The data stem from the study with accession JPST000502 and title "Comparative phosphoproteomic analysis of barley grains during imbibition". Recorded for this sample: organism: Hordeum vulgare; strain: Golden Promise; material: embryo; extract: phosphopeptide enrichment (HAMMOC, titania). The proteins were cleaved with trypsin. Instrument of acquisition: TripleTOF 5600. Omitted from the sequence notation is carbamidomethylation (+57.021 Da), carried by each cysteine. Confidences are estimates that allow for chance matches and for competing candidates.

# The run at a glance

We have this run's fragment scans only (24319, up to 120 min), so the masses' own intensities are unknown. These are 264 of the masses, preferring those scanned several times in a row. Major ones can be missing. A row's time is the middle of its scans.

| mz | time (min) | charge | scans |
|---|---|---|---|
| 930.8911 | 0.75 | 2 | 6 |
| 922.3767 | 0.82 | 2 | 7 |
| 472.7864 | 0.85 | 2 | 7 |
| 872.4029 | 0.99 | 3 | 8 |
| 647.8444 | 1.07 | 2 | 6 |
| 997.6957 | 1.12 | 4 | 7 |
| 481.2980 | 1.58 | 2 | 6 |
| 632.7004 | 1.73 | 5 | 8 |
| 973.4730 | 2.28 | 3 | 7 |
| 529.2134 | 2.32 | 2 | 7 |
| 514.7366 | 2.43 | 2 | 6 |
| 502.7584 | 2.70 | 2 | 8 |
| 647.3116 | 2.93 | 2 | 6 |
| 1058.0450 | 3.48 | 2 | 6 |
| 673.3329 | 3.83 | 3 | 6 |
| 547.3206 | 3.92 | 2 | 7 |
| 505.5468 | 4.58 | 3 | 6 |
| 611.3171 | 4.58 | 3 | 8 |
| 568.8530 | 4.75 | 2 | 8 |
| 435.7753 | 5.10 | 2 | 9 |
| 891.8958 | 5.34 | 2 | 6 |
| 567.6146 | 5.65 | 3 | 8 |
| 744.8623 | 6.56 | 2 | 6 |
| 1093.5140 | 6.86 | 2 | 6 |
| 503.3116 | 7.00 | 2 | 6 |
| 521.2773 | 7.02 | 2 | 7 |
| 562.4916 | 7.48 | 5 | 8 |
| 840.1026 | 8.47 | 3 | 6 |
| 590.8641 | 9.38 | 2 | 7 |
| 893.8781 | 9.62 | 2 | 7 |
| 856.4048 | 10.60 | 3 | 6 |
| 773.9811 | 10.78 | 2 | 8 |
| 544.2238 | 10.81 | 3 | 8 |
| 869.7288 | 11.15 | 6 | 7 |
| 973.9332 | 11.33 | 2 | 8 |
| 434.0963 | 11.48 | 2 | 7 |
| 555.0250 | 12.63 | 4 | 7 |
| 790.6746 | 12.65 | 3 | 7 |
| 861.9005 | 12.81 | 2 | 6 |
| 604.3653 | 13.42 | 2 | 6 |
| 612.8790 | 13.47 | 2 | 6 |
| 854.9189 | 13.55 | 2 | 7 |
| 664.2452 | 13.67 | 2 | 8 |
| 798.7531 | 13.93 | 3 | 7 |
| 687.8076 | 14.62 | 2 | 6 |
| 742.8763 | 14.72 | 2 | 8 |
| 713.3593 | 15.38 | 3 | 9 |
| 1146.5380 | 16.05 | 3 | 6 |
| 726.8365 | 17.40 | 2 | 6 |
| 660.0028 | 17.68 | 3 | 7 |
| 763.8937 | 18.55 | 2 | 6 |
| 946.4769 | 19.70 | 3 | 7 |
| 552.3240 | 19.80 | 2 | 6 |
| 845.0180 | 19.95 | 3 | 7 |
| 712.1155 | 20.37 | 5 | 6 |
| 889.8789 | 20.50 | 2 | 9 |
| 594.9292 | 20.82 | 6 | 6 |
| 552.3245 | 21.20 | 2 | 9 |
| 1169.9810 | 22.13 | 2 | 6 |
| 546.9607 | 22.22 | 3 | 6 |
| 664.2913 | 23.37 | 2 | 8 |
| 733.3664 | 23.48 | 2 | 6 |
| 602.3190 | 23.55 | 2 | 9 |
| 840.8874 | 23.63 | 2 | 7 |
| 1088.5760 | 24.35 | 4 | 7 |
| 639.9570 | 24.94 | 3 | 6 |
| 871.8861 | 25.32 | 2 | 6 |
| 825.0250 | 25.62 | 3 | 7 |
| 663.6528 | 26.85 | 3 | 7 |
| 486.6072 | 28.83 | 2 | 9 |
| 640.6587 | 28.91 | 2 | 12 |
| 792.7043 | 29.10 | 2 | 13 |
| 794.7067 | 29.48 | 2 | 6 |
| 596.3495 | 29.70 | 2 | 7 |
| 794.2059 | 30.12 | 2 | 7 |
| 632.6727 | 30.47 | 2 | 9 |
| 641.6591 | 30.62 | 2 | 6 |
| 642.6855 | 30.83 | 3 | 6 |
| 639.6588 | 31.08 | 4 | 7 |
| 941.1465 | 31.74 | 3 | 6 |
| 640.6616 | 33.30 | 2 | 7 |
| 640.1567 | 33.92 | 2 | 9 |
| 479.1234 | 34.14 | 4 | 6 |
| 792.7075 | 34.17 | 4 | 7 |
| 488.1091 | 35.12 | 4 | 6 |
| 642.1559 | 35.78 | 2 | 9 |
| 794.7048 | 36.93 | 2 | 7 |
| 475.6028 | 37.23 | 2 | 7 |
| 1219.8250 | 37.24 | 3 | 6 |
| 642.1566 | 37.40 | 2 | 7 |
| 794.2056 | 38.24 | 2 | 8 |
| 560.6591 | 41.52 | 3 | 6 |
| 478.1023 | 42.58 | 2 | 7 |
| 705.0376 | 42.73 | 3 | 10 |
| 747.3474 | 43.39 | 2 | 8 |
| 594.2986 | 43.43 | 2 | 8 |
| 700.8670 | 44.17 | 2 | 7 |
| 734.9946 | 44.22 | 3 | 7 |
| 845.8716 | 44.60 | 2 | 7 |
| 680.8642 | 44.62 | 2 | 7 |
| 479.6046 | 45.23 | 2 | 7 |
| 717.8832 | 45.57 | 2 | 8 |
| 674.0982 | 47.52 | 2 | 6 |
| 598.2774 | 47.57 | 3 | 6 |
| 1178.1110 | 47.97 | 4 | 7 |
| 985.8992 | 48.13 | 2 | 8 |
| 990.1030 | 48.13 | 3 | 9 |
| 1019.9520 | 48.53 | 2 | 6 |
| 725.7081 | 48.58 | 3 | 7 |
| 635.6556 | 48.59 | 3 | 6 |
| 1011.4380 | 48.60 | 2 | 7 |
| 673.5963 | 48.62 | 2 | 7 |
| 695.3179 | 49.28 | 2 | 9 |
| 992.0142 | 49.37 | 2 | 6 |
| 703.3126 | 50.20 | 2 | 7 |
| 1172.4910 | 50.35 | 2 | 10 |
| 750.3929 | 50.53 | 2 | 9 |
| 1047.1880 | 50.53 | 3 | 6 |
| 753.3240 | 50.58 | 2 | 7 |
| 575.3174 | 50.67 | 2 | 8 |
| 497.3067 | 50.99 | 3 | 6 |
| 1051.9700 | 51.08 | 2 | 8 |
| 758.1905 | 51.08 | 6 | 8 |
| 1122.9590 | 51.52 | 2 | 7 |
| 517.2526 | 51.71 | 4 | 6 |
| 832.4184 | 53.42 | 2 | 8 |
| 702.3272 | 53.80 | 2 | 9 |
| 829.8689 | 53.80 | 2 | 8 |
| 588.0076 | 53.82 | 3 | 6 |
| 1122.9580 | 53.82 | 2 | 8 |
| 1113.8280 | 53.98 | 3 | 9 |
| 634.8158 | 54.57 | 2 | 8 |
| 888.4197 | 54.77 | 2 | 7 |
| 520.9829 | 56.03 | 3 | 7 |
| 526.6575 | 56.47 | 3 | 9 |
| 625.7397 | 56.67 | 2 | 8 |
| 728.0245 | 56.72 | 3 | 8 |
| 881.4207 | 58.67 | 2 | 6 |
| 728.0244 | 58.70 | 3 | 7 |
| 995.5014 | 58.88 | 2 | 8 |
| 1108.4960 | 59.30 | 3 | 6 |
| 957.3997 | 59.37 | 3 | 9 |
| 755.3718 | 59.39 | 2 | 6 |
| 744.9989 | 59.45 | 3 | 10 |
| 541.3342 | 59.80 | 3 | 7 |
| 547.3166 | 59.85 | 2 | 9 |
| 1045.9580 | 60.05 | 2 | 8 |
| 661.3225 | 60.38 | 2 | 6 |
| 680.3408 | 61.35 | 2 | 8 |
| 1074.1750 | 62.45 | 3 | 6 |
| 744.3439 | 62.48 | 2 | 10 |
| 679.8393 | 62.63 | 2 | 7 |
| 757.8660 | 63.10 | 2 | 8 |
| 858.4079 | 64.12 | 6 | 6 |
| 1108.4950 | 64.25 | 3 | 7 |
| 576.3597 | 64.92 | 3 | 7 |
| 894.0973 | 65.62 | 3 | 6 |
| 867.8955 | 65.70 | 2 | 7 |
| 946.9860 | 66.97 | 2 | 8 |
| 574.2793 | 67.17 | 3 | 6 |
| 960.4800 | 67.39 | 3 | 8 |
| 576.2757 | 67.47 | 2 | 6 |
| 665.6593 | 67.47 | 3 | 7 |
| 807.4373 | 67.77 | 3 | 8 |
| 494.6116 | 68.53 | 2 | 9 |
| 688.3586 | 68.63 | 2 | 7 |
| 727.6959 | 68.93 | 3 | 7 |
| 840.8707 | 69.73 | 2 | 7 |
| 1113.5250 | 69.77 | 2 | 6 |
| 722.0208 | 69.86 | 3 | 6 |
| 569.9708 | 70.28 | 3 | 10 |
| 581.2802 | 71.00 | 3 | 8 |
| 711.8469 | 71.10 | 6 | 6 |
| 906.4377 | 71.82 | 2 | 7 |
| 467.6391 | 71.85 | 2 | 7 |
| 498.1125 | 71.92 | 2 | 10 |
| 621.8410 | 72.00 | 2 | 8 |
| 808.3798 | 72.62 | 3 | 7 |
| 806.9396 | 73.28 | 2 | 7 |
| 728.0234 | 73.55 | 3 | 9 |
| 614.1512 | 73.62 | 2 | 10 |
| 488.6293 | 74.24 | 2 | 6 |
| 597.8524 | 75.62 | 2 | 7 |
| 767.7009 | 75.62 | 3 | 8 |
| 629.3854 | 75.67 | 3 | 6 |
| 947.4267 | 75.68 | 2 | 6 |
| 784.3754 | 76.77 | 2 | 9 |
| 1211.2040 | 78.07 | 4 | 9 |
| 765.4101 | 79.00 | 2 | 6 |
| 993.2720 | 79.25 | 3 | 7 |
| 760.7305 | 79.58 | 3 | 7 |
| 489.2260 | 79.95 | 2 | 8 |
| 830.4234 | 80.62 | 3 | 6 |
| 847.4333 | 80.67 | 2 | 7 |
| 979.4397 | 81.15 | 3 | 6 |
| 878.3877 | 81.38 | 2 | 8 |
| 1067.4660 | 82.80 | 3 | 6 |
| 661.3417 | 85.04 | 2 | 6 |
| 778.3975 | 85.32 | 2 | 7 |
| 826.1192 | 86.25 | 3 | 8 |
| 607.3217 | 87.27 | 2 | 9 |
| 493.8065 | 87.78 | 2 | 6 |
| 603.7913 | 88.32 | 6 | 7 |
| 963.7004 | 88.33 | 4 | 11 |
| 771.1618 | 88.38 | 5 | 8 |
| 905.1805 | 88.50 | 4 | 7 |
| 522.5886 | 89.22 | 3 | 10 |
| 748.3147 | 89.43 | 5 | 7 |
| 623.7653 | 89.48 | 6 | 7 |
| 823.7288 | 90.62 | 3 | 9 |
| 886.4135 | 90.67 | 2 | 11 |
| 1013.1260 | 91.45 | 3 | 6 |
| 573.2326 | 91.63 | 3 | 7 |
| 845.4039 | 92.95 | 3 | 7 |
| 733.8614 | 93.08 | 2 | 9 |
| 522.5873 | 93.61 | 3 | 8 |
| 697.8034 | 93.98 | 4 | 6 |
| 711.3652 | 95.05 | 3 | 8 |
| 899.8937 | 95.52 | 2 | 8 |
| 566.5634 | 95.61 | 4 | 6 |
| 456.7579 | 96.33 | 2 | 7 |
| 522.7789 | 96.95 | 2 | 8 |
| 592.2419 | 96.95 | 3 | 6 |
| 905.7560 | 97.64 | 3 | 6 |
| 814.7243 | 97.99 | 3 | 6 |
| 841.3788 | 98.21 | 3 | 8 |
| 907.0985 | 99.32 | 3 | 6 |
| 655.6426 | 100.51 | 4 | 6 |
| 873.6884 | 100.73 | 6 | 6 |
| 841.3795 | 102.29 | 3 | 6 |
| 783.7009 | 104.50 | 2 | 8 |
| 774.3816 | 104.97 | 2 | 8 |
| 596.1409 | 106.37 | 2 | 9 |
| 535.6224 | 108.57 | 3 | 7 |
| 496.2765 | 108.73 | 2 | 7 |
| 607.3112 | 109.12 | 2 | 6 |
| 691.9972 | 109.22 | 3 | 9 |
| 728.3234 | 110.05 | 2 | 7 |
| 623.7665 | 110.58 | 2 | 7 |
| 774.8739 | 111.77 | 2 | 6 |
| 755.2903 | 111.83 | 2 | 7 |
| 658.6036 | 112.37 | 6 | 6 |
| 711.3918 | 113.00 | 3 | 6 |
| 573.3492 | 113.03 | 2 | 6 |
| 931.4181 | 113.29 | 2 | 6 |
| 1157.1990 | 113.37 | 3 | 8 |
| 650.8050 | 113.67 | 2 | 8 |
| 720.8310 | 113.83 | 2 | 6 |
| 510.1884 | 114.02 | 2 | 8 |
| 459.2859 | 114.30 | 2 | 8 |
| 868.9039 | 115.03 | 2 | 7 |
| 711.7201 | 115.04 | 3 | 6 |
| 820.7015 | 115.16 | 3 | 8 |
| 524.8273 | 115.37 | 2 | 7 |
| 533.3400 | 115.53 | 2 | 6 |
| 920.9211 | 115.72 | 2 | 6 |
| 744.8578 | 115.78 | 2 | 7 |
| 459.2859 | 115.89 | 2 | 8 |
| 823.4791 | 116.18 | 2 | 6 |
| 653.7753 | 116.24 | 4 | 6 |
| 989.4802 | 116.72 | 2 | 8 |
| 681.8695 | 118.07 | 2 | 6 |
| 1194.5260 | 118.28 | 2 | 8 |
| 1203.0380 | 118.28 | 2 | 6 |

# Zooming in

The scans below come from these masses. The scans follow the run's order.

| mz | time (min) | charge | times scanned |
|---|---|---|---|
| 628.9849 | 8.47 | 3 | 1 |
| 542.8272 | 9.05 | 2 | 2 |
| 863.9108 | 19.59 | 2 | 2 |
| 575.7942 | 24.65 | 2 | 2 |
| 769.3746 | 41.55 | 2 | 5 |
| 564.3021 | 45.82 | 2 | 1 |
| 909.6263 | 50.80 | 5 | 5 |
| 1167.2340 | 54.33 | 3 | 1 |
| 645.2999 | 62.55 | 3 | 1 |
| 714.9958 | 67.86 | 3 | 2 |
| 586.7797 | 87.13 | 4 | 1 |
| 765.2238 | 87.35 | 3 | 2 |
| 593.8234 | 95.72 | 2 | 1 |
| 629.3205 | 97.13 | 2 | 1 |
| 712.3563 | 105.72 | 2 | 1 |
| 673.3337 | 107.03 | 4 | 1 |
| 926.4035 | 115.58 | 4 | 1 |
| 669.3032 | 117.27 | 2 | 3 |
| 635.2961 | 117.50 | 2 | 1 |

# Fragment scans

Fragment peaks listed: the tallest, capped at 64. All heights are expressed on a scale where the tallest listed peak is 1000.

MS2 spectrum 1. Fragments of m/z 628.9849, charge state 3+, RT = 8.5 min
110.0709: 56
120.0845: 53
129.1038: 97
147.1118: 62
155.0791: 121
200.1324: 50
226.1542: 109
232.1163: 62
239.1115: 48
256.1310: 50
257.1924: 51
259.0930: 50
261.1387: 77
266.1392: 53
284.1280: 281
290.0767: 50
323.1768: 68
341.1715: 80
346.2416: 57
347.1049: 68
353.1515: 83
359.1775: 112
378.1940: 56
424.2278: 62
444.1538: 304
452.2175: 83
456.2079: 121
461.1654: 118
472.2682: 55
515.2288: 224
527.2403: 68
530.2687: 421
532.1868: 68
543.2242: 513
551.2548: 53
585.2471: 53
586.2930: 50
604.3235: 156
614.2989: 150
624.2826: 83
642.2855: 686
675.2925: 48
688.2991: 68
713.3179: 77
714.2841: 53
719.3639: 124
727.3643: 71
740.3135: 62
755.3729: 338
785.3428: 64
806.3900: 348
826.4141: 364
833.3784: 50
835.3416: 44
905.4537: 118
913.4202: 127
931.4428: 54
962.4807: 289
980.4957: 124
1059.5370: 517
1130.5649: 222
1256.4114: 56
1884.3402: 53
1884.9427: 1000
Peptide call: PGECVVIAPGVSDEEAKK (prob. 99%)
Peak labels:
147.11 y1
155.08 b2
256.13 a3
259.09 int. EE
284.13 b3
346.24 y3
444.15 b4
456.21 int. PGVSD
515.23 a5
530.27 y10++
543.22 b5
585.25 int. PGVSDE
604.32 y5
614.30 a6
624.28 b6-H2O
642.29 b6
719.36 y6
755.37 b7
806.39 y7
826.41 b8
905.45 y8
962.48 y9
980.50 b10
1059.54 y10
1130.56 y11
1884.94 parent

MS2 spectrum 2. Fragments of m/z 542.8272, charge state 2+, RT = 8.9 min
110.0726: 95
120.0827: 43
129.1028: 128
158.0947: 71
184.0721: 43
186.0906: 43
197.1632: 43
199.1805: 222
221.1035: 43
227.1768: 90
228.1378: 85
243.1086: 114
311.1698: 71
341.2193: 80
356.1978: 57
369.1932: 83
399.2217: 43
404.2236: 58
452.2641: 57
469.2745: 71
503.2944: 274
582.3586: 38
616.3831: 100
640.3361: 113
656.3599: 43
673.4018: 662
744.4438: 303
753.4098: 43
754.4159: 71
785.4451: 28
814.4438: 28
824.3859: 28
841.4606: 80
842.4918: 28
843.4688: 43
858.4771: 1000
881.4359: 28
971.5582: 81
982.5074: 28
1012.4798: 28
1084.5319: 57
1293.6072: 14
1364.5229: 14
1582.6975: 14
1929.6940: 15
Peptide call: LINAGIVQTR (prob. 99%)
Peak labels:
158.09 y1-NH3
199.18 a2
227.18 b2
243.11 int. NAG
341.22 b3
404.22 y3
469.27 b5
503.29 y4
582.36 b6
616.38 y5
656.36 y6-NH3
673.40 y6
744.44 y7
841.46 y8-NH3
858.48 y8
971.56 y9

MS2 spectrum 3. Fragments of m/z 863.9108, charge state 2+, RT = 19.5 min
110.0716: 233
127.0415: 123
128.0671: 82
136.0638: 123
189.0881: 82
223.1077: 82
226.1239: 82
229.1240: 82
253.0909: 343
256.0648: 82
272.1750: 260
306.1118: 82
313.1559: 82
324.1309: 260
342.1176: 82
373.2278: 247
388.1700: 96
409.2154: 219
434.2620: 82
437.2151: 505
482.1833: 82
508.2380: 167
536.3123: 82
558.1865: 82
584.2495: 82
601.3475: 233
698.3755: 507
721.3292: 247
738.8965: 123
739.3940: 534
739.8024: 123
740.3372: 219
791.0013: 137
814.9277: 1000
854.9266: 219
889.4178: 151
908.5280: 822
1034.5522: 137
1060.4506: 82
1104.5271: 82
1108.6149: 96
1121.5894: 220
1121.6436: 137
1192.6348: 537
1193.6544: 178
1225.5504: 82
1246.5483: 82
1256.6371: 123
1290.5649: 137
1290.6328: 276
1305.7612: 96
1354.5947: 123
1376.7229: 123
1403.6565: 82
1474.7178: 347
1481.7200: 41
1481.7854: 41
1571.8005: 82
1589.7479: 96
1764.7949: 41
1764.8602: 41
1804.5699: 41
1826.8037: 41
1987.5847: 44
Peptide call: HDAIASGS(ph)PLPVETPR (prob. 95%)
Peak labels:
110.07 imm H
253.09 b2
272.18 y2
324.13 b3
409.22 a4
437.22 b4
698.38 y6
721.33 b8-H3PO4
814.93 parent-H3PO4++
908.53 y8
1034.55 y10-H3PO4
1121.59 y11-H3PO4
1192.63 y12-H3PO4
1225.55 b12
1256.64 b13-H3PO4
1290.63 y12
1354.59 b13
1376.72 y14-H3PO4
1474.72 y14
1589.75 y15

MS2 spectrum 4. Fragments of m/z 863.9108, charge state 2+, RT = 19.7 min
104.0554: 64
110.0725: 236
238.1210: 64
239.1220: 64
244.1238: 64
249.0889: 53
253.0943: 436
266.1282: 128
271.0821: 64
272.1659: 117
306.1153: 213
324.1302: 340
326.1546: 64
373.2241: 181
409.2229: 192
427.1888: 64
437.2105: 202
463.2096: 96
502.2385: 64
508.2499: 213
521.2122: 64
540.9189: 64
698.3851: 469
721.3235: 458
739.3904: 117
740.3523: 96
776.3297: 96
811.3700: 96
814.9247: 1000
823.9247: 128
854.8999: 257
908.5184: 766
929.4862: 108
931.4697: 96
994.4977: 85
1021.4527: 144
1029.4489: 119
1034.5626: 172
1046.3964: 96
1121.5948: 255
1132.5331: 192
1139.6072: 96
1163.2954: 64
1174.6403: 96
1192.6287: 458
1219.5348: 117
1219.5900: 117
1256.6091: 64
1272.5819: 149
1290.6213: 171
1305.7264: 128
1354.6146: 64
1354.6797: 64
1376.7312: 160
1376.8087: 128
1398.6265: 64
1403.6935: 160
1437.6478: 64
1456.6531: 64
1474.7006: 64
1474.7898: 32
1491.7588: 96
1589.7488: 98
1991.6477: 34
Same precursor as scan 3 and at about the same time. The peaks in common include that scan's b2, b3, b4, b13, y6, y8, y12 and y15.
Peptide call: HDAIASGS(ph)PLPVETPR (prob. 99%)
Peak labels:
110.07 imm H
253.09 b2
306.12 b3-H2O
324.13 b3
373.22 y3
409.22 a4
437.21 b4
508.25 b5
698.39 y6
721.32 b8-H3PO4
814.92 parent-H3PO4++
854.90 parent-H2O++
908.52 y8
931.47 b10-H3PO4
1029.45 b10
1034.56 y10-H3PO4
1121.59 y11-H3PO4
1132.53 y10
1192.63 y12-H3PO4
1219.59 y11
1256.61 b13-H3PO4
1272.58 y12-H2O
1290.62 y12
1305.73 y13-H3PO4
1354.61 b13
1376.73 y14-H3PO4
1403.69 y13
1437.65 b14-H2O
1491.76 y15-H3PO4
1589.75 y15

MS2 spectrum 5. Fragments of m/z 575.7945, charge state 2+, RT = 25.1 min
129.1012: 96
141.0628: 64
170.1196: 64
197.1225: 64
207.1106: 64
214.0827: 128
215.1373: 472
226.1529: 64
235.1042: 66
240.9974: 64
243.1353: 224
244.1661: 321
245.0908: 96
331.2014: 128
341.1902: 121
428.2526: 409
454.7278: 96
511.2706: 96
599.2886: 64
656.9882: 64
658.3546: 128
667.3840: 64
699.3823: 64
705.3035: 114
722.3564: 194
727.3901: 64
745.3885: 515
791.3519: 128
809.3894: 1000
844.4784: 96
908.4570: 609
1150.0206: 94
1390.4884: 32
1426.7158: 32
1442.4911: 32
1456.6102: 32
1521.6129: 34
Peptide call: ELVSFM(ox)PSPK (prob. 99%)
Peak labels:
129.10 y1-H2O
215.14 a2
243.14 b2
244.17 y2
331.20 y3
428.25 y4
454.73 y8++
511.27 y9++
658.35 y6-CH4SO
722.36 y6
745.39 y7-CH4SO
809.39 y7
908.46 y8

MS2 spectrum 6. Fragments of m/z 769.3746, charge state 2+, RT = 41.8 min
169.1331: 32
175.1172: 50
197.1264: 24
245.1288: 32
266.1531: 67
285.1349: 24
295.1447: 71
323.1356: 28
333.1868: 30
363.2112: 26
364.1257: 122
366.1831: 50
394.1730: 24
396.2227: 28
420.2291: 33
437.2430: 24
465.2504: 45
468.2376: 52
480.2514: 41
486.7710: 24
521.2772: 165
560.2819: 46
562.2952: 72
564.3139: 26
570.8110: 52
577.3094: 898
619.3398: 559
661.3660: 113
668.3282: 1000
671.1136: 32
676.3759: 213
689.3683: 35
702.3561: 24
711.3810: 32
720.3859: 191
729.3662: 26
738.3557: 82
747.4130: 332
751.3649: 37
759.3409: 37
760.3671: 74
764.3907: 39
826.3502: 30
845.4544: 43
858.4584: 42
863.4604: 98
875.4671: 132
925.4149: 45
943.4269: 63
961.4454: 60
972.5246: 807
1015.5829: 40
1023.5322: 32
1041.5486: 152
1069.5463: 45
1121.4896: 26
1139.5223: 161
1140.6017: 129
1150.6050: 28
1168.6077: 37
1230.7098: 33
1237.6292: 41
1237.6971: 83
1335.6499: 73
Peptide call: TTPVS(ph)PQAVPFASR (prob. 99%)
Peak labels:
169.13 int. PV-CO
175.12 y1
197.13 int. PV
245.13 y2-NH3
333.19 y3
364.13 int. PVS(ph)
396.22 int. PQAV
468.24 b5-H3PO4
480.25 y4
486.77 y9++
521.28 y10-H3PO4++
560.28 y5-NH3
570.81 y11-H3PO4++
577.31 y5
619.34 y12-H3PO4++
668.33 y12++
676.38 y6
720.39 parent-H3PO4++
747.41 y7
760.37 parent-H2O++
764.39 b8-H3PO4
858.46 y8-NH3
863.46 b9-H3PO4
875.47 y8
943.43 b9-H2O
961.45 b9
972.52 y9
1041.55 y10-H3PO4
1139.52 y10
1140.60 y11-H3PO4
1335.65 y12

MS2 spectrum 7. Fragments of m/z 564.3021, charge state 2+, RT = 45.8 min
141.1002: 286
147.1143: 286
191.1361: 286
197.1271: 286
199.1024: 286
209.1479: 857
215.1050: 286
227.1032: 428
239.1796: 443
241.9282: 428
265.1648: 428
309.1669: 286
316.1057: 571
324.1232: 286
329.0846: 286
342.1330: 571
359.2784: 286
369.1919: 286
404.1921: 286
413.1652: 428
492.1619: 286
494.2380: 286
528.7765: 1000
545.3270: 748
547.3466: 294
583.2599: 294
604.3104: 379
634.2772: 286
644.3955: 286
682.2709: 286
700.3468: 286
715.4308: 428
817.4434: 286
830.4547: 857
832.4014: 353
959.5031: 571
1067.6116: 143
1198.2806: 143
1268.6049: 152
Peptide call: APEDAVADVLK (prob. 99%)
Peak labels:
141.10 a2
147.11 y1
413.17 b4
528.78 y10++
545.33 y5
644.40 y6
715.43 y7
830.45 y8
959.50 y9

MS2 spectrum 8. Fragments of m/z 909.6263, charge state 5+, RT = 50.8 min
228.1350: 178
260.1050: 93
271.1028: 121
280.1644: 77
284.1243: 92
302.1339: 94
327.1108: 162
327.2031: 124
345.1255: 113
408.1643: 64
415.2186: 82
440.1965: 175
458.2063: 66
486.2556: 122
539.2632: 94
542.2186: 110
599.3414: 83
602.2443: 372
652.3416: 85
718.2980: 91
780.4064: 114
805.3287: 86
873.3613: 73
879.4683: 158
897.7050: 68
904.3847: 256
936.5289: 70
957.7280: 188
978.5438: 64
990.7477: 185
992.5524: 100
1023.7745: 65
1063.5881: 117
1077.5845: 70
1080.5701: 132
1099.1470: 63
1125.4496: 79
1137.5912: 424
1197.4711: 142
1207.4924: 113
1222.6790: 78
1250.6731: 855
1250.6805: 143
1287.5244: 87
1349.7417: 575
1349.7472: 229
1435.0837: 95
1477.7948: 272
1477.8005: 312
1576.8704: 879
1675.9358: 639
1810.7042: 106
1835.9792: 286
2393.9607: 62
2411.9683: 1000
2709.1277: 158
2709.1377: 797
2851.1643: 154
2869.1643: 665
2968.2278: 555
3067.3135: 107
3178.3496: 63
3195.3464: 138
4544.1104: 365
Peptide call: no peptide assigned

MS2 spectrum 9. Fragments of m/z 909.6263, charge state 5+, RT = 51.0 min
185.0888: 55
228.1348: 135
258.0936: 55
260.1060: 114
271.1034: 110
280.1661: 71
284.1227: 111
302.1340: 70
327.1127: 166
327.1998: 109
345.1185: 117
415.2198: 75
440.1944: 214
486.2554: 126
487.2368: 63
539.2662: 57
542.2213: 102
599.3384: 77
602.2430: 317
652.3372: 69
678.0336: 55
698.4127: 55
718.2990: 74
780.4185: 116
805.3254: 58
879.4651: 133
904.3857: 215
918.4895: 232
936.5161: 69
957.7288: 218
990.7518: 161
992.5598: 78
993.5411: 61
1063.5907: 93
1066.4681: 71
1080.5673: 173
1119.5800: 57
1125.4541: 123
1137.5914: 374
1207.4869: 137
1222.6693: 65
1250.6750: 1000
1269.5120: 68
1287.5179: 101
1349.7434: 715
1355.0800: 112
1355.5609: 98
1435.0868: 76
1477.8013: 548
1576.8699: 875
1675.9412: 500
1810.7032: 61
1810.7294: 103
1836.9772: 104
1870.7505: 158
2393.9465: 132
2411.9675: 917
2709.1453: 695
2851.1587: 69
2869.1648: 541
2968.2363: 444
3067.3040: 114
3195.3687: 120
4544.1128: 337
Peptide call: not identified

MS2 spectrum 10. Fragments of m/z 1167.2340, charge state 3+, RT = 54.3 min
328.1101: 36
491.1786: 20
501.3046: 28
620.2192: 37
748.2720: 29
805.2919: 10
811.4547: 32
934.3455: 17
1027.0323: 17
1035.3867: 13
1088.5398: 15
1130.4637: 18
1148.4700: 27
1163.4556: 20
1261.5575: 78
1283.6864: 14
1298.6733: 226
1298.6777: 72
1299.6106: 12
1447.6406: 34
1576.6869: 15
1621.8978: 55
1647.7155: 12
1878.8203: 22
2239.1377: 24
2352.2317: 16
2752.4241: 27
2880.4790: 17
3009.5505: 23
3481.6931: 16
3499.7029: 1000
Peptide call: DPDYEQGETLLWEASGSPLIPLSEFSHPSVAK (prob. 98%)
Peak labels:
328.11 b3
491.18 b4
501.30 y5
620.22 b5
748.27 b6
805.29 b7
811.45 y15++
934.35 b8
1027.03 y20++
1035.39 b9
1088.54 y10
1130.46 b10-H2O
1148.47 b10
1261.56 b11
1283.69 y24++
1298.67 y12
1447.64 b12
1576.69 b13
1621.90 y15
1647.72 b14
1878.82 b17
2239.14 y21
2352.23 y22
2752.42 y26
2880.48 y27
3009.55 y28
3499.70 parent

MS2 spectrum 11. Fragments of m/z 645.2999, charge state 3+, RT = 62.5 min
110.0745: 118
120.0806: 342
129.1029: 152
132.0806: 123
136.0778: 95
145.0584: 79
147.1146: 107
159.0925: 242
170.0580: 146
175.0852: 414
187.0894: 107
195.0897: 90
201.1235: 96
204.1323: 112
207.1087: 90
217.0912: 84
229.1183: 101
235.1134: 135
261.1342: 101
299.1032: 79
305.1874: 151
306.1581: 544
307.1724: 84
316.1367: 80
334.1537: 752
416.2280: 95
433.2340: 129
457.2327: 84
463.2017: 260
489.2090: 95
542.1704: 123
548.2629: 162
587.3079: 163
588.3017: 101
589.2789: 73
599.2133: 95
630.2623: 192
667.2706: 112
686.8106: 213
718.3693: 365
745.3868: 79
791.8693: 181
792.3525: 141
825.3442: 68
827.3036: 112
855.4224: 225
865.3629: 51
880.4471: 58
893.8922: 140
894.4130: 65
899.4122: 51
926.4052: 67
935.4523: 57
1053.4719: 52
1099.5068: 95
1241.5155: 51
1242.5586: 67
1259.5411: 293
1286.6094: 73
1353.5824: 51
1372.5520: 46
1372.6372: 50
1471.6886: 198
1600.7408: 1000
Peptide call: FWEVICDEHGIDQTGK (prob. 90%)
Peak labels:
120.08 imm F
129.10 y1-H2O
147.11 y1
159.09 imm W
201.12 int. EV-CO
204.13 y2
229.12 int. EV
305.19 y3
306.16 a2
334.15 b2
433.23 y4
463.20 b3
548.26 y5
630.26 y11++
686.81 y12++
718.37 y7
791.87 y14-H2O++
792.35 y14-NH3++
855.42 y8
893.89 y15++
1099.51 y10
1241.52 y11-H2O
1259.54 y11
1372.64 y12
1471.69 y13
1600.74 y14

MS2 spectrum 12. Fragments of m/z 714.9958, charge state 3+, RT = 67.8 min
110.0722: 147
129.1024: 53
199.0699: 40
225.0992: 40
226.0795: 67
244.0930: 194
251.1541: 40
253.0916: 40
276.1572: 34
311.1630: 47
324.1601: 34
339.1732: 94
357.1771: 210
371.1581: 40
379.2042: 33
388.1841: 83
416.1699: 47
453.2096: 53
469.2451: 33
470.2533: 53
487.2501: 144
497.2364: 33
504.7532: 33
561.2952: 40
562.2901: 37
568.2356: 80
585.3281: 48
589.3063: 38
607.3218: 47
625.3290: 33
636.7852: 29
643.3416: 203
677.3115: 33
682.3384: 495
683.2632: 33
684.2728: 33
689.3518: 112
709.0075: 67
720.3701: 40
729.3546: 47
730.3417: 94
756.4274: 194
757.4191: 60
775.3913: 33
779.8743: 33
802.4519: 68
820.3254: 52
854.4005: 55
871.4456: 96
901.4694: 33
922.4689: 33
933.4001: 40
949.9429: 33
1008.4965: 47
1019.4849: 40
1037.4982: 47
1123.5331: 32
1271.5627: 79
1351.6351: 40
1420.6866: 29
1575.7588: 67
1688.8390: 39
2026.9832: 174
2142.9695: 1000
Peptide call: ENLLHSVEDHDLGVVS(ph)GDK (prob. 99%)
Peak labels:
110.07 imm H
129.10 y1-H2O
225.10 int. HS
226.08 b2-H2O
244.09 b2
253.09 int. DH
357.18 b3
371.16 y7++
388.18 y4-H3PO4
453.21 int. HSVE
470.25 b4
487.25 y5-H3PO4
504.75 y10-H3PO4++
589.31 b5-H2O
607.32 b5
636.79 b11-NH3++
643.34 y7-H3PO4
682.34 parent-H3PO4+++
730.34 b13++
756.43 y8-H3PO4
779.87 b14++
854.40 y8
871.45 y9-H3PO4
901.47 y17-H3PO4++
922.47 b8
949.94 b18-H3PO4++
1008.50 y10-H3PO4
1019.48 b9-H2O
1037.50 b9
1123.53 y11-H3PO4
1271.56 b11-H2O
1351.64 y13-H3PO4
1575.76 y15-H3PO4
1688.84 y16-H3PO4
2142.97 parent

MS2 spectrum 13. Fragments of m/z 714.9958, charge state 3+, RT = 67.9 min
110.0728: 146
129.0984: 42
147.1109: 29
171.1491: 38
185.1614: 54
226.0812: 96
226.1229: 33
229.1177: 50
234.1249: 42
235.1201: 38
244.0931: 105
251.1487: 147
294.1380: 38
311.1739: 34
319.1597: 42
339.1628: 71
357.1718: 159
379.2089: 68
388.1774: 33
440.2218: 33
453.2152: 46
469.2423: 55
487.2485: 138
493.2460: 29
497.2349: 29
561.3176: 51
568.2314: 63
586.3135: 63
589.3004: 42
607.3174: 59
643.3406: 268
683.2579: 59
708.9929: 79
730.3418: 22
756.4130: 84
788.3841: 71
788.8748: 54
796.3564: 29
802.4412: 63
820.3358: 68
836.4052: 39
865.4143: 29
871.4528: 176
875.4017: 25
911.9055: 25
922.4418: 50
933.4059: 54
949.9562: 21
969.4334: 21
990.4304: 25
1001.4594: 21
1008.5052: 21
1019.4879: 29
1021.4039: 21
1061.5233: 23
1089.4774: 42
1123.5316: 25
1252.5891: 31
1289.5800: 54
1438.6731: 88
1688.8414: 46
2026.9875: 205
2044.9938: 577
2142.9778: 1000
Same precursor as scan 12 and at about the same time. Recurring here: scan 12's b2, b3, b5 and b13++.
Peptide call: ENLLHSVEDHDLGVVS(ph)GDK (prob. 99%)
Peak labels:
110.07 imm H
147.11 y1
226.08 b2-H2O
229.12 int. VE
244.09 b2
251.15 int. LH
319.16 y3
339.16 b3-H2O
357.17 b3
388.18 y4-H3PO4
453.22 b8-NH3++
487.25 y5-H3PO4
586.31 y6-H3PO4
589.30 b5-H2O
607.32 b5
643.34 y7-H3PO4
708.99 parent-H2O+++
730.34 b13++
756.41 y8-H3PO4
788.38 y15-H3PO4++
836.41 y8-H2O
871.45 y9-H3PO4
949.96 b18-H3PO4++
969.43 y9
990.43 b18-NH3++
1008.51 y10-H3PO4
1019.49 b9-H2O
1089.48 y10-NH3
1123.53 y11-H3PO4
1252.59 y12-H3PO4
1289.58 b11
1438.67 y14-H3PO4
1688.84 y16-H3PO4

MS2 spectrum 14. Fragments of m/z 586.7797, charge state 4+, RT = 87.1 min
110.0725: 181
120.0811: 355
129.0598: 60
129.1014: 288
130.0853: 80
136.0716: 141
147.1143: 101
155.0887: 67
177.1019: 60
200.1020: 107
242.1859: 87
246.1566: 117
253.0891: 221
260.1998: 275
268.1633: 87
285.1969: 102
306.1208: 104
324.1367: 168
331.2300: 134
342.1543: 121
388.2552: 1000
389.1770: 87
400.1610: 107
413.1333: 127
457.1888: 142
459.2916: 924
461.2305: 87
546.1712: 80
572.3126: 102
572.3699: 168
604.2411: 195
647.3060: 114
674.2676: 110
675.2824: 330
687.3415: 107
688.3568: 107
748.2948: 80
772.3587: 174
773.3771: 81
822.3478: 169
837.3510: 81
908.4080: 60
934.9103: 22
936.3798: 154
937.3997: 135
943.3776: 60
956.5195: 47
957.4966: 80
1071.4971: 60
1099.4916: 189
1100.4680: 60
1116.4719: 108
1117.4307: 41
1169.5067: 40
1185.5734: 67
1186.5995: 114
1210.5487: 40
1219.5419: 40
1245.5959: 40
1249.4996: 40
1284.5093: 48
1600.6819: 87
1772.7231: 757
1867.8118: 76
Peptide call: FGFHDAFNYKEEDGDLAGALK (prob. 98%)
Peak labels:
110.07 imm H
120.08 imm F
129.10 y1-H2O
130.09 y1-NH3
147.11 y1
177.10 a2
200.10 int. AGA
242.19 y2-H2O
260.20 y2
331.23 y3
342.15 int. GFH
388.26 y4
400.16 int. FHD
459.29 y5
572.37 y6
604.24 b5
675.28 b6
822.35 b7
934.91 b16-NH3++
1099.49 b20++
1210.55 b10-NH3
1600.68 b13
1772.72 b15
1867.81 b16-H2O

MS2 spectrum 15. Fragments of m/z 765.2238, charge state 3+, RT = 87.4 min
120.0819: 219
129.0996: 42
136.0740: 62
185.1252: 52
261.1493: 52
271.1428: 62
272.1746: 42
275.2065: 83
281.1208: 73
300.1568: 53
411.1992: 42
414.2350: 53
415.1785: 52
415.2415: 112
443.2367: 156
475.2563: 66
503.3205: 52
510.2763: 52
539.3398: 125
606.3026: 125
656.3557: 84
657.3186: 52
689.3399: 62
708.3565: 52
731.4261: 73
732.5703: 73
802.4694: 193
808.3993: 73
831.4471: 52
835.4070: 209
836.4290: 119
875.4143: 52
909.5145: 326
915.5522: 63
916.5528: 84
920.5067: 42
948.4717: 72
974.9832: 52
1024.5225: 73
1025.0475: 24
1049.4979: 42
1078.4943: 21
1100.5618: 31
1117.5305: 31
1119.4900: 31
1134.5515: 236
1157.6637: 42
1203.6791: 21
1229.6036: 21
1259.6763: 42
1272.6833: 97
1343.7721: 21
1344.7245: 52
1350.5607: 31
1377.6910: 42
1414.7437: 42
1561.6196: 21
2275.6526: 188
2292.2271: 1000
Peptide call: unidentified

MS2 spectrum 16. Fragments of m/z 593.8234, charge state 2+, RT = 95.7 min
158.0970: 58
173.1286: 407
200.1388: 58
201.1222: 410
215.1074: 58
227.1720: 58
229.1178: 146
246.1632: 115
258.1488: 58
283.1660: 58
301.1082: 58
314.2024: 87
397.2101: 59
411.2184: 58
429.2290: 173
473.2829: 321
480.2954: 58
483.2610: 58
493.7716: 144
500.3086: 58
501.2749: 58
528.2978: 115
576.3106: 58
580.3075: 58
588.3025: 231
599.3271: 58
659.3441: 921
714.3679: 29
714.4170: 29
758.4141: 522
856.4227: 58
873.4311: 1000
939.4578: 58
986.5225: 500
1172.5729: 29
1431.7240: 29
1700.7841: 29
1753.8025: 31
Peptide call: SLLDVADNLAR (prob. 99%)
Peak labels:
173.13 a2
201.12 b2
227.17 int. LL
229.12 int. LD
314.20 b3
411.22 b4-H2O
429.23 b4
473.28 y4
493.77 y9++
500.31 a5
528.30 b5
588.30 y5
599.33 b6
659.34 y6
714.37 b7
758.41 y7
856.42 y8-NH3
873.43 y8
986.52 y9

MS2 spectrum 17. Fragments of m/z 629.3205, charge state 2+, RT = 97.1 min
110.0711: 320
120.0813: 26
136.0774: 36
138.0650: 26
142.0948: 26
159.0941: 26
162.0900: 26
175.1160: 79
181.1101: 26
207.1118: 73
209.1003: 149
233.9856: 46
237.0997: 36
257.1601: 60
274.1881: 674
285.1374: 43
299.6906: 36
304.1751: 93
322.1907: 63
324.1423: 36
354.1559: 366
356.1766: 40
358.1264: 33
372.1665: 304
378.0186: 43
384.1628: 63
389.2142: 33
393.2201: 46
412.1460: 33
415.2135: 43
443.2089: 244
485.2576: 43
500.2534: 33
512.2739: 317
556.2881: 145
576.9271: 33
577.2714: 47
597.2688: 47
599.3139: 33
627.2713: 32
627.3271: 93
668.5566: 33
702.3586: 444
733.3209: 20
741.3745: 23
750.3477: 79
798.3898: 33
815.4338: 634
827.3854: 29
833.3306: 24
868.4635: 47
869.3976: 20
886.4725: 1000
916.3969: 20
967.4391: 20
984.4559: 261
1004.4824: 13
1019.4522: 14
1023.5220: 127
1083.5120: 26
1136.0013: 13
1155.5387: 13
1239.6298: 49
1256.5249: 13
Peptide call: SFHALANQDVR (prob. 99%)
Peak labels:
110.07 imm H
120.08 imm F
175.12 y1
207.11 a2
257.16 y2-NH3
274.19 y2
285.14 int. FH
354.16 b3-H2O
372.17 b3
389.21 y3
443.21 b4
500.25 y4-NH3
512.27 y9++
556.29 b5
627.33 b6
702.36 y6
741.37 b7
815.43 y7
868.46 y8-H2O
886.47 y8
967.44 b9-NH3
984.46 b9
1023.52 y9
1083.51 b10

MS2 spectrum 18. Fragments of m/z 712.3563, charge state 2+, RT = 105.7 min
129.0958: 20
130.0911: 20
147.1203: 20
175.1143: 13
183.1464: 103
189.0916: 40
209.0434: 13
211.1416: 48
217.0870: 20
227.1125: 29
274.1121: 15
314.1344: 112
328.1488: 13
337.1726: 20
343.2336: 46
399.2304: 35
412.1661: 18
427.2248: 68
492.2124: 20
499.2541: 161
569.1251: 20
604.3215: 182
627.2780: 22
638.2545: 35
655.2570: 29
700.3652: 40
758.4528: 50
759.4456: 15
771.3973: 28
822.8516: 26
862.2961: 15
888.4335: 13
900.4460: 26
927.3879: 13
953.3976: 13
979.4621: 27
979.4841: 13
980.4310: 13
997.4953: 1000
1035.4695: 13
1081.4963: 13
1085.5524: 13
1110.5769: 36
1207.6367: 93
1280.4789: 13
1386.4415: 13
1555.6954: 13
Peptide call: SEPIPEANNEPVK (prob. 99%)
Peak labels:
314.13 b3
343.23 y3
427.22 b4
499.25 y9++
604.32 y11++
700.37 y6
771.40 y7
900.45 y8
979.48 y9-H2O
997.50 y9
1081.50 b10
1110.58 y10
1207.64 y11

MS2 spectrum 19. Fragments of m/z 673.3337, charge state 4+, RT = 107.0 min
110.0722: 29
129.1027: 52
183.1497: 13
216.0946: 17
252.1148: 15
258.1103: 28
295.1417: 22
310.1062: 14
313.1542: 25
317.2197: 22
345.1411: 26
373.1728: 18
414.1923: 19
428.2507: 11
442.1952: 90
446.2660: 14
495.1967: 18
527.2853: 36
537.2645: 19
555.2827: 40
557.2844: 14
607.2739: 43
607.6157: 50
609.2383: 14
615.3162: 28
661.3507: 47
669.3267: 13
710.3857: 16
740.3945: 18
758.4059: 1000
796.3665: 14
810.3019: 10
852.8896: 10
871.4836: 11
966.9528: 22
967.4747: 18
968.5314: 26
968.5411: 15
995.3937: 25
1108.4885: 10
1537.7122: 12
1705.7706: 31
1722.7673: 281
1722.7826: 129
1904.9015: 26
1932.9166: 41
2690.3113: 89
Peptide call: KEDGGKIEQENHGDANPLPSQELGK (prob. 90%)
Peak labels:
110.07 imm H
129.10 y1-H2O
258.11 int. EQ
317.22 y3
345.14 int. SQE
373.17 b3
428.25 y4-H2O
442.20 int. PSQE
446.27 y4
555.28 int. PSQEL
557.28 y5-NH3
607.27 b17+++
615.32 b6
661.35 y6
710.39 b7-H2O
740.39 y7-H2O
758.41 y7
796.37 b15-NH3++
852.89 b16-H2O++
871.48 y8
966.95 b18++
967.47 b9-H2O
968.54 y9
1537.71 b14
1705.77 b16-NH3
1722.77 b16
1904.90 a18
1932.92 b18
2690.31 parent

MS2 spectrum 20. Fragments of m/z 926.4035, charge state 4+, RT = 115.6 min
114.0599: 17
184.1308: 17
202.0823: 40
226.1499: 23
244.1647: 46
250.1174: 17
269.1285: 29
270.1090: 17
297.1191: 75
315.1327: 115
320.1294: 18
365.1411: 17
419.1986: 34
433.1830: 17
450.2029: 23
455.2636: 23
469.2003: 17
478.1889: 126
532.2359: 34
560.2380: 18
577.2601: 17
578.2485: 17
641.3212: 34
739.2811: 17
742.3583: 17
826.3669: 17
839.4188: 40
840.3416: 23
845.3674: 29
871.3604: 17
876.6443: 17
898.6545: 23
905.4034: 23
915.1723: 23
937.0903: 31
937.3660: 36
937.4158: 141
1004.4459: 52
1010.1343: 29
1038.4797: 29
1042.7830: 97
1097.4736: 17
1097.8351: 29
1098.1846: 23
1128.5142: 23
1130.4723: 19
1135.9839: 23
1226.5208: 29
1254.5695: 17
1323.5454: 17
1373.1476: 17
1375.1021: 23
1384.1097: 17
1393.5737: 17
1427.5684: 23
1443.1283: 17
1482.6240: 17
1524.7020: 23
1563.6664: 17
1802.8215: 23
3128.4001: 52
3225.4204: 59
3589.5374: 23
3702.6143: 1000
Peptide call: (ac)-ASNYVDTTGEEGRFHTHGHHSNSTTPTGEAAS(ph)PK (prob. 90%)
Peak labels:
244.16 y2
297.12 b3-H2O
315.13 b3
455.26 y5-H3PO4
469.20 y9++
478.19 b4
560.24 b5-NH3
577.26 b5
641.32 y7-H3PO4
742.36 y8-H3PO4
826.37 b22+++
839.42 y9-H3PO4
840.34 y8
845.37 b15-NH3++
871.36 y17-NH3++
937.09 y26+++
937.42 y9
1004.45 y28+++
1042.78 y29+++
1226.52 y12
1323.55 y13-NH3
1375.10 b25-NH3++
1482.62 b27++
1563.67 y29++
3225.42 y30
3589.54 y33

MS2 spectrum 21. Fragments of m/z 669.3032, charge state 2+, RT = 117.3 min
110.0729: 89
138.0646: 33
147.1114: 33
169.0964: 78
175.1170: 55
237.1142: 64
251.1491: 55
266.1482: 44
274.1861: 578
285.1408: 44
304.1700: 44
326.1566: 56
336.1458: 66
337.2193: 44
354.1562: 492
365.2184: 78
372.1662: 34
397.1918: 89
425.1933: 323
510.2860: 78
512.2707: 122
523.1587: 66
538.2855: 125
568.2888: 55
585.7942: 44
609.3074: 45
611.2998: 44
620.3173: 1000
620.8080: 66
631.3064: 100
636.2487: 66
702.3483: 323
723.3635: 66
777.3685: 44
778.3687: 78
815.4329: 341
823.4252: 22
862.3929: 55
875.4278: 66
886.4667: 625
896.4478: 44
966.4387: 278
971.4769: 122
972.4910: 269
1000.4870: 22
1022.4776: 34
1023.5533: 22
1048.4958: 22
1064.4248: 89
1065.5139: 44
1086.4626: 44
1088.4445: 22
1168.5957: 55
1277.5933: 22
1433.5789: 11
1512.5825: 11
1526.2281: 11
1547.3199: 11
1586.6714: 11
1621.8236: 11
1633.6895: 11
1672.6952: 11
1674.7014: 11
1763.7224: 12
Relative to scan 17, the neutral mass is about 79.97 Da heavier. The peaks in common include that scan's y1, y2, y6, y7, y8 and y9++. Moved by the same mass: scan 17's b5 to 636.25, b9 to 1064.42.
Peptide call: S(ph)FHALANQDVR (prob. 99%)
Peak labels:
110.07 imm H
175.12 y1
274.19 y2
354.16 b6++
425.19 b4-H3PO4
512.27 y9++
523.16 b4
538.29 b5-H3PO4
585.79 y10++
609.31 b6-H3PO4
620.32 parent-H3PO4++
631.31 y5
636.25 b5
702.35 y6
723.36 b7-H3PO4
815.43 y7
886.47 y8
966.44 b9-H3PO4
1023.55 y9
1064.42 b9
1065.51 b10-H3PO4
Probably mixed in: APPVPPPPEGSYK, 2+, precursor 668.35. Ions: y1 147.11, b2 169.10, b3 266.15, b4 365.22, y7 777.37, y9 971.48

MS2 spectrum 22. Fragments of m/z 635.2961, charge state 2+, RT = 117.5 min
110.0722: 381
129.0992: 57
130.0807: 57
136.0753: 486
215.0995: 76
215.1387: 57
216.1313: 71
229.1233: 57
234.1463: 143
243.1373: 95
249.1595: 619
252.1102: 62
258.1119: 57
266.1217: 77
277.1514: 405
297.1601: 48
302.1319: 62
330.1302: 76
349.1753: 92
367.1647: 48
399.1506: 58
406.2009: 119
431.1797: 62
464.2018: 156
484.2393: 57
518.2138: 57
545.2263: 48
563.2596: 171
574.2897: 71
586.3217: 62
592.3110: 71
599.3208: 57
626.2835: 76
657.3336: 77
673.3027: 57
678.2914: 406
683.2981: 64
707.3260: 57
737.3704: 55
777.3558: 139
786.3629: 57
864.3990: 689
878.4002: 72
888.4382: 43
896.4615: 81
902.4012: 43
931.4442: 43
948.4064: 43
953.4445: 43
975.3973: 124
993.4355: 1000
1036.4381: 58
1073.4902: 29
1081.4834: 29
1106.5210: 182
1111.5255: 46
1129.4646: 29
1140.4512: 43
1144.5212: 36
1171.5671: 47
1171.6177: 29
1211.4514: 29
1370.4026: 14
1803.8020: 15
Peptide call: YLESVDVDDSK (prob. 99%)
Peak labels:
136.08 imm Y
216.13 y2-H2O
234.15 y2
249.16 a2
277.15 b2
302.13 int. SVD
330.13 int. DVD
349.18 y3
406.20 b3
431.18 int. ESVD
464.20 y4
563.26 y5
574.29 b5-H2O
626.28 parent-H2O++
678.29 y6
707.33 b6
777.36 y7
864.40 y8
993.44 y9
1036.44 b9
1106.52 y10

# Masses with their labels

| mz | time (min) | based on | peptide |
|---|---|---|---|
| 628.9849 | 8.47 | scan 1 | PGECVVIAPGVSDEEAKK |
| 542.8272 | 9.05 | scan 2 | LINAGIVQTR |
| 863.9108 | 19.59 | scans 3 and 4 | HDAIASGS(ph)PLPVETPR |
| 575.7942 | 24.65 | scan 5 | ELVSFM(ox)PSPK |
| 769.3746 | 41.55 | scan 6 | TTPVS(ph)PQAVPFASR |
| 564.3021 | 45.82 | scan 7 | APEDAVADVLK |
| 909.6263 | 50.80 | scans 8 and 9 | unassigned |
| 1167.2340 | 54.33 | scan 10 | DPDYEQGETLLWEASGSPLIPLSEFSHPSVAK |
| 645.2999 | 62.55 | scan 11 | FWEVICDEHGIDQTGK |
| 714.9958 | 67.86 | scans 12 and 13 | ENLLHSVEDHDLGVVS(ph)GDK |
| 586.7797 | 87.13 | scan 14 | FGFHDAFNYKEEDGDLAGALK |
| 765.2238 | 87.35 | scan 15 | unassigned |
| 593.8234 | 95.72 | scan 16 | SLLDVADNLAR |
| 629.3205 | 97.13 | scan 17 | SFHALANQDVR |
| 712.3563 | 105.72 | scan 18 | SEPIPEANNEPVK |
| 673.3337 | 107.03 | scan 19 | KEDGGKIEQENHGDANPLPSQELGK |
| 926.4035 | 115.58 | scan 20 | (ac)-ASNYVDTTGEEGRFHTHGHHSNSTTPTGEAAS(ph)PK |
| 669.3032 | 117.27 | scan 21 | S(ph)FHALANQDVR |
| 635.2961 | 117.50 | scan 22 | YLESVDVDDSK |